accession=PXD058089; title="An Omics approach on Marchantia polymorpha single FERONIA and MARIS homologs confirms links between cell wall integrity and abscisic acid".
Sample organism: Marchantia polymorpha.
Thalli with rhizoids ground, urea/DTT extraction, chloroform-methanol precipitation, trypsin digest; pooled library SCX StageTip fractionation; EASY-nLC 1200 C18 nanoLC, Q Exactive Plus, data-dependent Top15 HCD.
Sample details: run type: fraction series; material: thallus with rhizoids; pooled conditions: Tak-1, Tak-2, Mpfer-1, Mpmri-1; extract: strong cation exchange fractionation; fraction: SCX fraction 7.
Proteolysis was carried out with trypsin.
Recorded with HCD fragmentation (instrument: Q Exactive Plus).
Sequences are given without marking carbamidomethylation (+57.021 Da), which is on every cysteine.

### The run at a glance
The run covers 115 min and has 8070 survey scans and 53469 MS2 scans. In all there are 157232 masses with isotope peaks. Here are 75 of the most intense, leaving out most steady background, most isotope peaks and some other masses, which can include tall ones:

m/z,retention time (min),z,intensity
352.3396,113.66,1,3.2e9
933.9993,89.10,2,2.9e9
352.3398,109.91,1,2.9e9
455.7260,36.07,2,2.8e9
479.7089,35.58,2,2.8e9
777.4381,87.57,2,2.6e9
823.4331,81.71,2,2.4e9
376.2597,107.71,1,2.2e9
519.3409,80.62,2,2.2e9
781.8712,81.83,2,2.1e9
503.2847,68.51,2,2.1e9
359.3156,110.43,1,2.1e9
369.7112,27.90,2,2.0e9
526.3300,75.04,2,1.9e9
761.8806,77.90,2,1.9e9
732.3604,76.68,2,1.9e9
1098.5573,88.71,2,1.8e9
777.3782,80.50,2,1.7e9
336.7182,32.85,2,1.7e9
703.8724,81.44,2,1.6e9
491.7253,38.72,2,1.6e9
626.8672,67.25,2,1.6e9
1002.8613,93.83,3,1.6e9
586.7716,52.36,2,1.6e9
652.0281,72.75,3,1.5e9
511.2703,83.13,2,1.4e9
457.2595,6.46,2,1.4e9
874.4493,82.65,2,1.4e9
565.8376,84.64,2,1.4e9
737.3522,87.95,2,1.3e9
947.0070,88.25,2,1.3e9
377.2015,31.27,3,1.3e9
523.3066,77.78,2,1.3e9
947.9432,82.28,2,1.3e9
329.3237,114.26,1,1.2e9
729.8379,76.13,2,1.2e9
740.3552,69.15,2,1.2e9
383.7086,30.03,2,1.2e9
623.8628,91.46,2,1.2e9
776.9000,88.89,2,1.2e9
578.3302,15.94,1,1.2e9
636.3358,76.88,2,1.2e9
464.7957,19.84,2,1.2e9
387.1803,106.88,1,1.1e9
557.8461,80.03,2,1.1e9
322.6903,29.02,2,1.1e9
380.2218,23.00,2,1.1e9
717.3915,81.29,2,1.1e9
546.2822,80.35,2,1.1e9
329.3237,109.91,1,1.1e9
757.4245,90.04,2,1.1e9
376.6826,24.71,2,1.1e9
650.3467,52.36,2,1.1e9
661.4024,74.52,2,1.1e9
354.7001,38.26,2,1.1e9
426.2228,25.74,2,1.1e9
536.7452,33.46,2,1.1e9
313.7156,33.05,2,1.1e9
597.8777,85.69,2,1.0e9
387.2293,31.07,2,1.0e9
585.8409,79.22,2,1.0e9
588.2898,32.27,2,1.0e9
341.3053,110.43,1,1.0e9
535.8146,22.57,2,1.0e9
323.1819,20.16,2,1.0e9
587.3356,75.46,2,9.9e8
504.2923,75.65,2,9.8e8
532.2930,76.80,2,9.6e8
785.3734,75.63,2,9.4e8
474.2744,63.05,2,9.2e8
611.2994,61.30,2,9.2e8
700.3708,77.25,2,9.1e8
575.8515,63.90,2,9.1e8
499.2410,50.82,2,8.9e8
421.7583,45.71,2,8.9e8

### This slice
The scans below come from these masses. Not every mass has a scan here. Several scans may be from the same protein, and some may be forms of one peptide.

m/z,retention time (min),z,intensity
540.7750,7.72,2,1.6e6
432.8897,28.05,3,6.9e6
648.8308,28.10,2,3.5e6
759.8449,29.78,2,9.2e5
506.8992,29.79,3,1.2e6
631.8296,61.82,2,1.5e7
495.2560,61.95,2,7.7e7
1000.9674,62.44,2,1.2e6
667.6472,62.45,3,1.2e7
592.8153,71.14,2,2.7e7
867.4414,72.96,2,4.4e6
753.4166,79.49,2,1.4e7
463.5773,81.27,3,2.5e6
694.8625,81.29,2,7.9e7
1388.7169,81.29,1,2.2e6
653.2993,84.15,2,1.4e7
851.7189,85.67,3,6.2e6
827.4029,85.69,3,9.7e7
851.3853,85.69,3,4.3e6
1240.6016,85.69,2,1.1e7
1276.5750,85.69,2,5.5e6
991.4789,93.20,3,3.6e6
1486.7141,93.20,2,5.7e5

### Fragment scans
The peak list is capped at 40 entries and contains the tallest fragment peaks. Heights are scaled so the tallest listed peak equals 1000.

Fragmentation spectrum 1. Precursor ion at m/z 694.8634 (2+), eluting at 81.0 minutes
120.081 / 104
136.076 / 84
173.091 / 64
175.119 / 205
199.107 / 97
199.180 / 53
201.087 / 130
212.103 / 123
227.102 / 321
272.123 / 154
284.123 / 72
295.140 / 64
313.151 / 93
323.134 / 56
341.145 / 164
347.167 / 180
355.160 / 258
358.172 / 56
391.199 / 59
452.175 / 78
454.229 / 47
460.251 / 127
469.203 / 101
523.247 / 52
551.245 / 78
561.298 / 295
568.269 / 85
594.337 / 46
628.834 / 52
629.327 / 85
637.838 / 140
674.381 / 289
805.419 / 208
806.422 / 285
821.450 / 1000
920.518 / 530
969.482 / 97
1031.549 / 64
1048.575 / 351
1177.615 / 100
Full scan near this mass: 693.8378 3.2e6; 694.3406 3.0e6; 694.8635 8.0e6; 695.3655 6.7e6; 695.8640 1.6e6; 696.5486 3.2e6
Interpreted peaks:
y1 175.119
y3 347.167
y4 460.251
y5 561.298
y6 674.381
y7 821.450
y8 920.518
y9 1048.575
y10 1177.615
y11^2 637.838
b3 212.103
b4 341.145
b5 469.203
b6 568.269
y9-NH3 1031.549
y11-H2O^2 628.834
y11-NH3^2 629.327
b4-H2O 323.134
b5-NH3 452.175
b6-NH3 551.245
a4 313.151
PE-CO internal 199.107
PE internal 227.102
GPE internal 284.123
PEQ internal 355.160
PEQV internal 454.229
imm F 120.081
Proposed sequence: GGPEQVFLTIGDR (secure)

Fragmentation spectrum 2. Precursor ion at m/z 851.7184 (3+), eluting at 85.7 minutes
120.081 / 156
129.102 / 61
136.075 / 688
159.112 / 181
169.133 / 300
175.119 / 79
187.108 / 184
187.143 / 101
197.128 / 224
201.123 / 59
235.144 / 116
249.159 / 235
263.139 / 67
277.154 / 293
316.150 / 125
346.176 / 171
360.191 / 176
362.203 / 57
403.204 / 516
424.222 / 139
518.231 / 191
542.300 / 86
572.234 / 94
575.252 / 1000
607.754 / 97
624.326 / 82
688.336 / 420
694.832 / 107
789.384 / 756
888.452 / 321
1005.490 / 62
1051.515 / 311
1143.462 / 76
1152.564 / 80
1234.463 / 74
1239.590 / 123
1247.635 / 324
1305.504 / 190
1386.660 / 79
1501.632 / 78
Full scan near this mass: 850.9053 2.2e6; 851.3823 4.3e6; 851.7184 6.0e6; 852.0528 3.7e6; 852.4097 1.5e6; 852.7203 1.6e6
Interpreted peaks:
y1 175.119
y4 403.204
y5 518.231
y6 575.252
y7 688.336
y8 789.384
y9 888.452
y10 1051.515
y12 1247.635
y12^2 624.326
b2 277.154
b3 424.222
b9 1234.463
b10 1305.504
b12 1501.632
a2 249.159
PV-CO internal 169.133
PV internal 197.128
VT internal 201.123
VY-CO internal 235.144
VY internal 263.139
PVY internal 360.191
imm F 120.081
imm Y 136.075
Proposed sequence: LYFYEEDNCAPVYVTIGDGGNR as its M+1 isotope (secure)

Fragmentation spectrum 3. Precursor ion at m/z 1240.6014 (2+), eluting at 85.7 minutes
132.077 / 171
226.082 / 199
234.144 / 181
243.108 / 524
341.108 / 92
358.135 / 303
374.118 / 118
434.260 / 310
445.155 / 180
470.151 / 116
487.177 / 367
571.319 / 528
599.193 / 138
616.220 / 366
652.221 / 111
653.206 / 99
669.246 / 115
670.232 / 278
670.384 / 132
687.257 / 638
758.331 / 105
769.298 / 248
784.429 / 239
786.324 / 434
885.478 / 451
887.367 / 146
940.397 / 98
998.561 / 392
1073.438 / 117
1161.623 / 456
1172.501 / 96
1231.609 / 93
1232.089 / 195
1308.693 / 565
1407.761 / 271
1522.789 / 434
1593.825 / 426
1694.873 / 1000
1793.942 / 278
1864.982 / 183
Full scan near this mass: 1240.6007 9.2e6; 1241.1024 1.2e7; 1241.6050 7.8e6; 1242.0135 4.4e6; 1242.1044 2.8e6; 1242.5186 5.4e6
Interpreted peaks:
y2 234.144
y4 434.260
y5 571.319
y6 670.384
y7 784.429
y8 885.478
y9 998.561
y10 1161.623
y11 1308.693
y12 1407.761
y13 1522.789
y14 1593.825
y15 1694.873
y16 1793.942
y17 1864.982
b2 243.108
b3 358.135
b4 487.177
b5 616.220
b6 687.257
b7 786.324
b8 887.367
b10 1073.438
b11 1172.501
b2-NH3 226.082
b3-NH3 341.108
b4-NH3 470.151
b5-NH3 599.193
b6-H2O 669.246
b6-NH3 670.232
b7-NH3 769.298
b9-H2O 940.397
a7 758.331
prec-NH3^2 1232.089
DEE internal 374.118
DEEA internal 445.155
Proposed sequence: NQDEEAVTADVFYLTNVHSISK (secure)

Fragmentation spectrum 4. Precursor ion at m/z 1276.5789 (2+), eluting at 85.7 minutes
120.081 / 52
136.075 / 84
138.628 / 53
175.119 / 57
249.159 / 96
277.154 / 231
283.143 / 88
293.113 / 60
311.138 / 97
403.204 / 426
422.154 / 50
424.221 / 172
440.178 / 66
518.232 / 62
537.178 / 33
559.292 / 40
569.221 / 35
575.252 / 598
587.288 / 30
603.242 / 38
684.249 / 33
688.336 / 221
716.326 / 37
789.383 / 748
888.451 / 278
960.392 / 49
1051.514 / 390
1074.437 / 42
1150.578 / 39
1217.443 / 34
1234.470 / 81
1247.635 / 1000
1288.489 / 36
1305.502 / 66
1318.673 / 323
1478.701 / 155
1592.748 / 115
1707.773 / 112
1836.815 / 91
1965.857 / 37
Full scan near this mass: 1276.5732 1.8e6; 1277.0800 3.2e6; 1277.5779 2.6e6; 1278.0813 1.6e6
Interpreted peaks:
y1 175.119
y4 403.204
y5 518.232
y6 575.252
y7 688.336
y8 789.383
y9 888.451
y10 1051.514
y11 1150.578
y12 1247.635
y13 1318.673
y14 1478.701
y15 1592.748
y16 1707.773
y17 1836.815
y18 1965.857
b2 277.154
b3 424.221
b4 587.288
b5 716.326
b7 960.392
b8 1074.437
b9 1234.470
b10 1305.502
b9-NH3 1217.443
b10-NH3 1288.489
a2 249.159
a4 559.292
YF-CO internal 283.143
YE internal 293.113
YF internal 311.138
YEE internal 422.154
FYE internal 440.178
YEED internal 537.178
FYEE internal 569.221
YFYE internal 603.242
imm F 120.081
imm Y 136.075
Proposed sequence: LYFYEEDNCAPVYVTIGDGGNR (secure)

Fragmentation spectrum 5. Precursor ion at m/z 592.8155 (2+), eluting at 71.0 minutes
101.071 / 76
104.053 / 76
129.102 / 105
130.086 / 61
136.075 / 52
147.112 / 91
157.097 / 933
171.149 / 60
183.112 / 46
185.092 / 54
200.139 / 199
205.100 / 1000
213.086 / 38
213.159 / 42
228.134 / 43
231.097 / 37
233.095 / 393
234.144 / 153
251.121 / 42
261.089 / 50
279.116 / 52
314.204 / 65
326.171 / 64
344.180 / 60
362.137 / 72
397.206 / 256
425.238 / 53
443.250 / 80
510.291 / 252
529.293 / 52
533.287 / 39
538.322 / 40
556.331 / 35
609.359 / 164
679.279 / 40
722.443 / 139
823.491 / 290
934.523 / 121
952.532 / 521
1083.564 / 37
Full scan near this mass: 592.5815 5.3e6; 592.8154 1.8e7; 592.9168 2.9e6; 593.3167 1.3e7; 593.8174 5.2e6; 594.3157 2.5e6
Interpreted peaks:
y1 147.112
y2 234.144
y3 397.206
y4 510.291
y5 609.359
y6 722.443
y7 823.491
y8 952.532
y9 1083.564
b2 233.095
b3 362.137
y1-H2O 129.102
y1-NH3 130.086
y8-H2O 934.523
y9-H2O^2 533.287
a2 205.100
ET-H2O internal 213.086
LV internal 213.159
ET internal 231.097
ME internal 261.089
TLV internal 314.204
ETL-H2O internal 326.171
ETL internal 344.180
ETLV internal 443.250
imm M 104.053
imm Y 136.075
Proposed sequence: TMETLVLYSK (secure)

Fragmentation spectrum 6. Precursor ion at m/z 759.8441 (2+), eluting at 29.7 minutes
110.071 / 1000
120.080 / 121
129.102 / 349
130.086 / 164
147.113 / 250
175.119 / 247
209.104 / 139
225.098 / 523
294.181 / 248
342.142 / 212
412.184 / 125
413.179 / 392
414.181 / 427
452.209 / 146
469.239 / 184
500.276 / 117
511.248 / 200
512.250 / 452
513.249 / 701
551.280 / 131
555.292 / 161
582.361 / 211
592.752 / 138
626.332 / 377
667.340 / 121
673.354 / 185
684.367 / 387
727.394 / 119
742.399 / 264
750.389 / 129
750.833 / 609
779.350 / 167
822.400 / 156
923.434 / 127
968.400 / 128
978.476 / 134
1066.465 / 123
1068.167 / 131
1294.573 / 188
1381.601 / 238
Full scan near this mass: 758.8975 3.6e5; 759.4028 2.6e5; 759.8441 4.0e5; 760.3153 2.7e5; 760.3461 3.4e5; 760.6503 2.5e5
Interpreted peaks:
y1 147.113
y2 294.181
y4 551.280
y7 822.400
y8 923.434
y12 1294.573
y13 1381.601
b2 225.098
b10 968.400
y1-H2O 129.102
y1-NH3 130.086
prec-H2O^2 750.833
imm H 110.071
imm F 120.080
Proposed sequence: HSGENATAAEQEFK (secure)

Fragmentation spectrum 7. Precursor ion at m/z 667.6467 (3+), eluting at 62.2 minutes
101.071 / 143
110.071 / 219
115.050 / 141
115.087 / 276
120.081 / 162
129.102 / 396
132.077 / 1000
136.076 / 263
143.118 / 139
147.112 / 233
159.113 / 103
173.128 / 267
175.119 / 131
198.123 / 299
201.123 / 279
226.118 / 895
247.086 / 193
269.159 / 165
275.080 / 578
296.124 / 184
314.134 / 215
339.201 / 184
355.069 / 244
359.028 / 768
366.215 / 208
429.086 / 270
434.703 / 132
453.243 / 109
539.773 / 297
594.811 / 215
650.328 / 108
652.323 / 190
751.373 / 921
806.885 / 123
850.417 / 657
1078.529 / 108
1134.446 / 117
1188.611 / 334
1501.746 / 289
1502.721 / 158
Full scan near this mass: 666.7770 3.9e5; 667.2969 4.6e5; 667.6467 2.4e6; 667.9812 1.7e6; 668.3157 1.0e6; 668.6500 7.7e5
Interpreted peaks:
y2 269.159
y3 366.215
y4 453.243
y7 850.417
y10 1188.611
y10^2 594.811
y13 1501.746
y13^2 751.373
b2 275.080
y11-H2O^2 650.328
y14-NH3^2 806.885
a2 247.086
PSE-H2O internal 296.124
PSE internal 314.134
PLQ internal 339.201
imm Q 101.071
imm H 110.071
imm Y 136.076
Proposed sequence: NCPQPSEPLQPHYSPHL (probable)

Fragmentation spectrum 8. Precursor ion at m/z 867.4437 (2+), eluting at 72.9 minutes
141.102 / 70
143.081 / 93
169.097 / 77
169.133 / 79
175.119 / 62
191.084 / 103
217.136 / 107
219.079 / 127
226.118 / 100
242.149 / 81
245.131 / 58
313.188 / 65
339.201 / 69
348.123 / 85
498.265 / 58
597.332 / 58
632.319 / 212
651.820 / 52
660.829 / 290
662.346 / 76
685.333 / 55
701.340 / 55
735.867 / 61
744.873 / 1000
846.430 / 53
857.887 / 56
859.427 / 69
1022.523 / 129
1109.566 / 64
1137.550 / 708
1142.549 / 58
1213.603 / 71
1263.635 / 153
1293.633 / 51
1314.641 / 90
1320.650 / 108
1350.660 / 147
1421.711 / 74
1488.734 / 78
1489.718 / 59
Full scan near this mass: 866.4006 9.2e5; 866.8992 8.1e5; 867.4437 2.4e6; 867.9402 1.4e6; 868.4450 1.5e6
Interpreted peaks:
y1 175.119
y11 1137.550
y13 1293.633
y14 1350.660
b3 242.149
b4 313.188
b7 498.265
b8 597.332
Proposed sequence: AGLAAGGVPTYESLGGTGR (probable); else LMPAGPGSGGFVTESAVR as its M+1 isotope (outside chance)
Another sequence also explains some of the peaks.

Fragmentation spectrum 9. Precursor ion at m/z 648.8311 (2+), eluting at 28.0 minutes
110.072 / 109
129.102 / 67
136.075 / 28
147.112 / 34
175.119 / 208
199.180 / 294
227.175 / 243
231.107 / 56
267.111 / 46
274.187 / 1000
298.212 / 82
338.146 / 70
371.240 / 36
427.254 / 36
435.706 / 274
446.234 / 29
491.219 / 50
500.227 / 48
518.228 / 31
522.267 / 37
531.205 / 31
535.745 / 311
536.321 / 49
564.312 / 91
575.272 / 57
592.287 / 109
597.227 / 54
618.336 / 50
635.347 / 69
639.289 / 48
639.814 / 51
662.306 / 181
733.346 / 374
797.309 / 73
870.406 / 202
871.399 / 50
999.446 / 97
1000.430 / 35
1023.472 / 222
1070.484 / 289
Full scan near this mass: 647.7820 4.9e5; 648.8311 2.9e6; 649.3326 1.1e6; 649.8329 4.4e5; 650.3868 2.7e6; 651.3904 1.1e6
Interpreted peaks:
y1 175.119
y2 274.187
y4 446.234
y5 575.272
y6 662.306
y7 733.346
y8 870.406
y8^2 435.706
y9 999.446
y9^2 500.227
y10 1070.484
y10^2 535.745
y11^2 592.287
b2 227.175
b3 298.212
b4 427.254
b5 564.312
b6 635.347
b10 1023.472
y9-H2O^2 491.219
a2 199.180
a5 536.321
EH internal 267.111
AEH internal 338.146
imm H 110.072
Proposed sequence: LIAEHASEGDVR (secure)

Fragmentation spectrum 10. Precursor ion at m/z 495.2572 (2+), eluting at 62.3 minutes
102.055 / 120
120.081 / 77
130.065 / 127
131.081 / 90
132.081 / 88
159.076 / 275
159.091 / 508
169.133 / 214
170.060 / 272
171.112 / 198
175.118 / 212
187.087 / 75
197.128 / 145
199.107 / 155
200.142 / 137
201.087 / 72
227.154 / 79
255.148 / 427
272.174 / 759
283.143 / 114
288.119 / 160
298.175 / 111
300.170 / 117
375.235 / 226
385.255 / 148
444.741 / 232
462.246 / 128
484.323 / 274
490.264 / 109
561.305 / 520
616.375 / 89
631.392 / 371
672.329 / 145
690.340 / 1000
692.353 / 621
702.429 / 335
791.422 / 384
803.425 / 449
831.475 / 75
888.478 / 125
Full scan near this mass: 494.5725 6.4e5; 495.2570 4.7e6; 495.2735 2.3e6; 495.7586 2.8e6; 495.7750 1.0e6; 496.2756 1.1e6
Interpreted peaks:
y1 175.118
y3 375.235
y4 490.264
y6 690.340
y7 803.425
b2 300.170
y6-H2O 672.329
a2 272.174
EA internal 201.087
imm E 102.055
imm W 159.091
Proposed sequence: WLEADLSR (secure)
Likely interfering peptide: TGEAFVIPR, 2+, precursor 495.27. Ions: b2 159.076, b3 288.119, y3 385.255, y4 484.323, y5 631.392, y6 702.429, y7 831.475

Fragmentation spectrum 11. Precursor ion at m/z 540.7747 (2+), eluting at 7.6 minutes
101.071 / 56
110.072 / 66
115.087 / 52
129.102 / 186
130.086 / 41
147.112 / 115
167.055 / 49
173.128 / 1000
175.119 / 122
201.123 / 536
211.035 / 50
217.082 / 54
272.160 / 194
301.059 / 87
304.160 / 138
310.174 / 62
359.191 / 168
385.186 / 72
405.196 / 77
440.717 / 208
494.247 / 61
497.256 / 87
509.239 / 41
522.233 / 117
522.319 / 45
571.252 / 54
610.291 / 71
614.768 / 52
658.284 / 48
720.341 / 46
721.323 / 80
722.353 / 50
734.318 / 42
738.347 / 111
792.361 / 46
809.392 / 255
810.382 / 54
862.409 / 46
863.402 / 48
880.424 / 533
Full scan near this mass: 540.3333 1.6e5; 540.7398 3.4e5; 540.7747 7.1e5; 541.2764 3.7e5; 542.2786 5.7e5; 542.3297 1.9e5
Interpreted peaks:
y1 147.112
y3 359.191
y5 610.291
y6 738.347
y7 809.392
y7^2 405.196
y8 880.424
y8^2 440.717
y9^2 497.256
b2 201.123
b3 272.160
b7 722.353
y1-H2O 129.102
y1-NH3 130.086
y6-H2O 720.341
y6-NH3 721.323
y7-NH3 792.361
y8-H2O 862.409
y8-NH3 863.402
a2 173.128
imm Q 101.071
imm H 110.072
Proposed sequence: SLAAQNHPDK (secure)

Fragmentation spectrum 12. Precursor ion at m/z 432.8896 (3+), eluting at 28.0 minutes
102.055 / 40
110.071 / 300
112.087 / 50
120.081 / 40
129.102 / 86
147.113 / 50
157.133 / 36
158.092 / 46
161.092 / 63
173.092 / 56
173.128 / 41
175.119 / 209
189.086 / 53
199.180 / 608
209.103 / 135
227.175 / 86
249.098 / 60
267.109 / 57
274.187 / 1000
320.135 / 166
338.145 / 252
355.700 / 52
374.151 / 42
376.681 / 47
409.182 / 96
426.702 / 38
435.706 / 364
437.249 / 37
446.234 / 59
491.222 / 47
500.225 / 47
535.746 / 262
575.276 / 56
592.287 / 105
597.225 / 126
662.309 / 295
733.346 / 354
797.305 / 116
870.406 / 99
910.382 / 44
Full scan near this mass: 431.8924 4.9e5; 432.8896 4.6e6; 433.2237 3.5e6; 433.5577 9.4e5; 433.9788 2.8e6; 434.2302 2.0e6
The same neutral mass as scan 9, in a different charge state and at about the same time. Shared peaks include scan 9's y5, y6, y7, y8, y8^2, y9^2, y10^2 and y11^2.
Interpreted peaks:
y1 175.119
y2 274.187
y4 446.234
y5 575.276
y6 662.309
y7 733.346
y8 870.406
y8^2 435.706
y9^2 500.225
y10^2 535.746
y11^2 592.287
b2 227.175
y1-NH3 158.092
y8-H2O^2 426.702
y9-H2O^2 491.222
a2 199.180
HA internal 209.103
EH-H2O internal 249.098
EH internal 267.109
AEH-H2O internal 320.135
AEH internal 338.145
AEHA internal 409.182
imm E 102.055
imm H 110.071
imm R-NH3 112.087
Proposed sequence: LIAEHASEGDVR (secure)

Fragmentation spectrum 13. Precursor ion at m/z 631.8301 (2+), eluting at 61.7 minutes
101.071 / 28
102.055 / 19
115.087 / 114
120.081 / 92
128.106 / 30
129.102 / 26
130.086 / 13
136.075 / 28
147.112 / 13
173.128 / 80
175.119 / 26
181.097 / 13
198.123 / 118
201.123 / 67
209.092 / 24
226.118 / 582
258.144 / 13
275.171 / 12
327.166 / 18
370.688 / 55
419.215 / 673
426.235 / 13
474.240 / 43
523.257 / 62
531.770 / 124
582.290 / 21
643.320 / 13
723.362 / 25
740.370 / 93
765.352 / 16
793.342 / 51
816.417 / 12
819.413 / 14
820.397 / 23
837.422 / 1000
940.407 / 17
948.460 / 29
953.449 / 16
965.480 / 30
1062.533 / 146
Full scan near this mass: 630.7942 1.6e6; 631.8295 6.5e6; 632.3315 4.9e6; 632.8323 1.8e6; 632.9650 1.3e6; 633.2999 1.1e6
Interpreted peaks:
y1 175.119
y5 643.320
y6 740.370
y6^2 370.688
y7 837.422
y7^2 419.215
y8 965.480
y9 1062.533
y9^2 531.770
y10^2 582.290
b2 201.123
b4 426.235
y7-H2O 819.413
y7-NH3 820.397
y8-NH3 948.460
y8-H2O^2 474.240
y9-NH3^2 523.257
a2 173.128
PQ-CO internal 198.123
PQ internal 226.118
TPQ internal 327.166
imm Q 101.071
imm F 120.081
imm Y 136.075
Proposed sequence: VTPQPPYSAFR (secure)

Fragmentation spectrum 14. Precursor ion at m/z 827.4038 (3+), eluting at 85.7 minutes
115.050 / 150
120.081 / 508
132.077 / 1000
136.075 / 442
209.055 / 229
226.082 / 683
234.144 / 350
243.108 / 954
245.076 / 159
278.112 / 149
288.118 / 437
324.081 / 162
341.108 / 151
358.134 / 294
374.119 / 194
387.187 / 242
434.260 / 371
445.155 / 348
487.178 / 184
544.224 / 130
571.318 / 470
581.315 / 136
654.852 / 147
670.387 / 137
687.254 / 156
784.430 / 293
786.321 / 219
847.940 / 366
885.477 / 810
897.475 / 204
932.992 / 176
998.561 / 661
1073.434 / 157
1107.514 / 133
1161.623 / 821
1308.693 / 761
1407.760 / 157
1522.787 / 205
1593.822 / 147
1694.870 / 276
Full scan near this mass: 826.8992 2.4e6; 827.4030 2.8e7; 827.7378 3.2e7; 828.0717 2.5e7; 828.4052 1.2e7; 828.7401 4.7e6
The same neutral mass as scan 3, at another charge and at about the same time. Shared peaks include scan 3's y8, y9, y10, y11, y12, y13, y14 and y15.
Interpreted peaks:
y2 234.144
y4 434.260
y5 571.318
y6 670.387
y7 784.430
y8 885.477
y9 998.561
y10 1161.623
y10^2 581.315
y11 1308.693
y11^2 654.852
y12 1407.760
y13 1522.787
y14 1593.822
y15 1694.870
y15^2 847.940
y16^2 897.475
y17^2 932.992
b2 243.108
b3 358.134
b4 487.178
b6 687.254
b7 786.321
b10 1073.434
b2-NH3 226.082
b3-NH3 341.108
DE internal 245.076
TAD internal 288.118
DEE internal 374.119
VTAD internal 387.187
DEEA internal 445.155
imm F 120.081
imm Y 136.075
Proposed sequence: NQDEEAVTADVFYLTNVHSISK (secure)

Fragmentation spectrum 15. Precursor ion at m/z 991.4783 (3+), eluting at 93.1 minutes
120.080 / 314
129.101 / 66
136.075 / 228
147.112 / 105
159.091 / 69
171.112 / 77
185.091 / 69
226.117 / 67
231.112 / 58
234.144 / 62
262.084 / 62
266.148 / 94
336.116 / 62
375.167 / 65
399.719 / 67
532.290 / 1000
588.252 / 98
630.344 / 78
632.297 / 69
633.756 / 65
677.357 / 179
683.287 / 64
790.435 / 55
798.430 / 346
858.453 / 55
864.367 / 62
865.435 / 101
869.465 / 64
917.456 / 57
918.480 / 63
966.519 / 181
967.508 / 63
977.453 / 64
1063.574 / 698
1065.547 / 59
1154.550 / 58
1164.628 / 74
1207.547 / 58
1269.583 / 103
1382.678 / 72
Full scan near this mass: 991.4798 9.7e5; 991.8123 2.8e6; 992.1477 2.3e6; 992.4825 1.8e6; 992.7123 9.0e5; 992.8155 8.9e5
Interpreted peaks:
y1 147.112
y8 798.430
y8^2 399.719
y9 869.465
y10 966.519
y11 1063.574
y11^2 532.290
y12 1164.628
b2 171.112
b6 588.252
b8 864.367
b9 977.453
y1-H2O 129.101
b11-H2O 1207.547
APG internal 226.117
PPA internal 266.148
YGD internal 336.116
imm F 120.080
imm Y 136.075
Proposed sequence: IGSSNEEFLTFYGDFTTPPAPGPDTAIK (probable)

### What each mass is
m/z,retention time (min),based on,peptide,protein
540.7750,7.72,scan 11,SLAAQNHPDK,J domain-containing protein (A0A176VXB1)
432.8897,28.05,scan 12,LIAEHASEGDVR,J domain-containing protein (A0A176VXB1)
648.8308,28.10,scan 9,LIAEHASEGDVR,J domain-containing protein (A0A176VXB1)
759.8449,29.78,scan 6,HSGENATAAEQEFK,J domain-containing protein (A0A176VXB1)
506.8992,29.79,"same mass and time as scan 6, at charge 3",HSGENATAAEQEFK,J domain-containing protein (A0A176VXB1)
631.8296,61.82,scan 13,VTPQPPYSAFR,Purple acid phosphatase (A0AAF6BY87)
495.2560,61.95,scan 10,WLEADLSR,Purple acid phosphatase (A0AAF6BY87)
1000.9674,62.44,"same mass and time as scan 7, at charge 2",NCPQPSEPLQPHYSPHL,Purple acid phosphatase (A0AAF6BY87)
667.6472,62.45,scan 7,NCPQPSEPLQPHYSPHL,Purple acid phosphatase (A0AAF6BY87)
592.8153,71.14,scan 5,TMETLVLYSK,Purple acid phosphatase (A0AAF6BY87)
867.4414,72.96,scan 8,AGLAAGGVPTYESLGGTGR,J domain-containing protein (A0A176VXB1)
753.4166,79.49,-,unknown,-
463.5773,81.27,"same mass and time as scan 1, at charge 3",GGPEQVFLTIGDR,Purple acid phosphatase (A0AAF6BY87)
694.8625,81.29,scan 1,GGPEQVFLTIGDR,Purple acid phosphatase (A0AAF6BY87)
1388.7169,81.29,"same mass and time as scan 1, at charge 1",GGPEQVFLTIGDR,Purple acid phosphatase (A0AAF6BY87)
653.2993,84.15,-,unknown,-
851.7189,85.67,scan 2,LYFYEEDNCAPVYVTIGDGGNR as its M+1 isotope,Purple acid phosphatase (A0AAF6BY87)
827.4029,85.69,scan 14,NQDEEAVTADVFYLTNVHSISK,Purple acid phosphatase (A0AAF6BY87)
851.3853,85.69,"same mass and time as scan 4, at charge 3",LYFYEEDNCAPVYVTIGDGGNR,Purple acid phosphatase (A0AAF6BY87)
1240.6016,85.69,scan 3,NQDEEAVTADVFYLTNVHSISK,Purple acid phosphatase (A0AAF6BY87)
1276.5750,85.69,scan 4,LYFYEEDNCAPVYVTIGDGGNR,Purple acid phosphatase (A0AAF6BY87)
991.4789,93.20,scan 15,IGSSNEEFLTFYGDFTTPPAPGPDTAIK,Purple acid phosphatase (A0AAF6BY87)
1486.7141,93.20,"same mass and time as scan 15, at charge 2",IGSSNEEFLTFYGDFTTPPAPGPDTAIK,Purple acid phosphatase (A0AAF6BY87)

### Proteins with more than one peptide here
- Scans 1, 2, 3, 4, 5, 7, 10, 13, 14 and 15: 8 peptides of Purple acid phosphatase (Mp_7g10860, A0AAF6BY87). These scans cover residues 62-74, 88-97, 142-169, 299-306, 367-388, 397-407 and 431-469 of its 486 residues.
- Scans 6, 8, 9, 11 and 12: 4 peptides of J domain-containing protein (AXG93_2931s1550, A0A176VXB1). These scans cover residues 86-97, 215-238 and 250-268 of its 319 residues.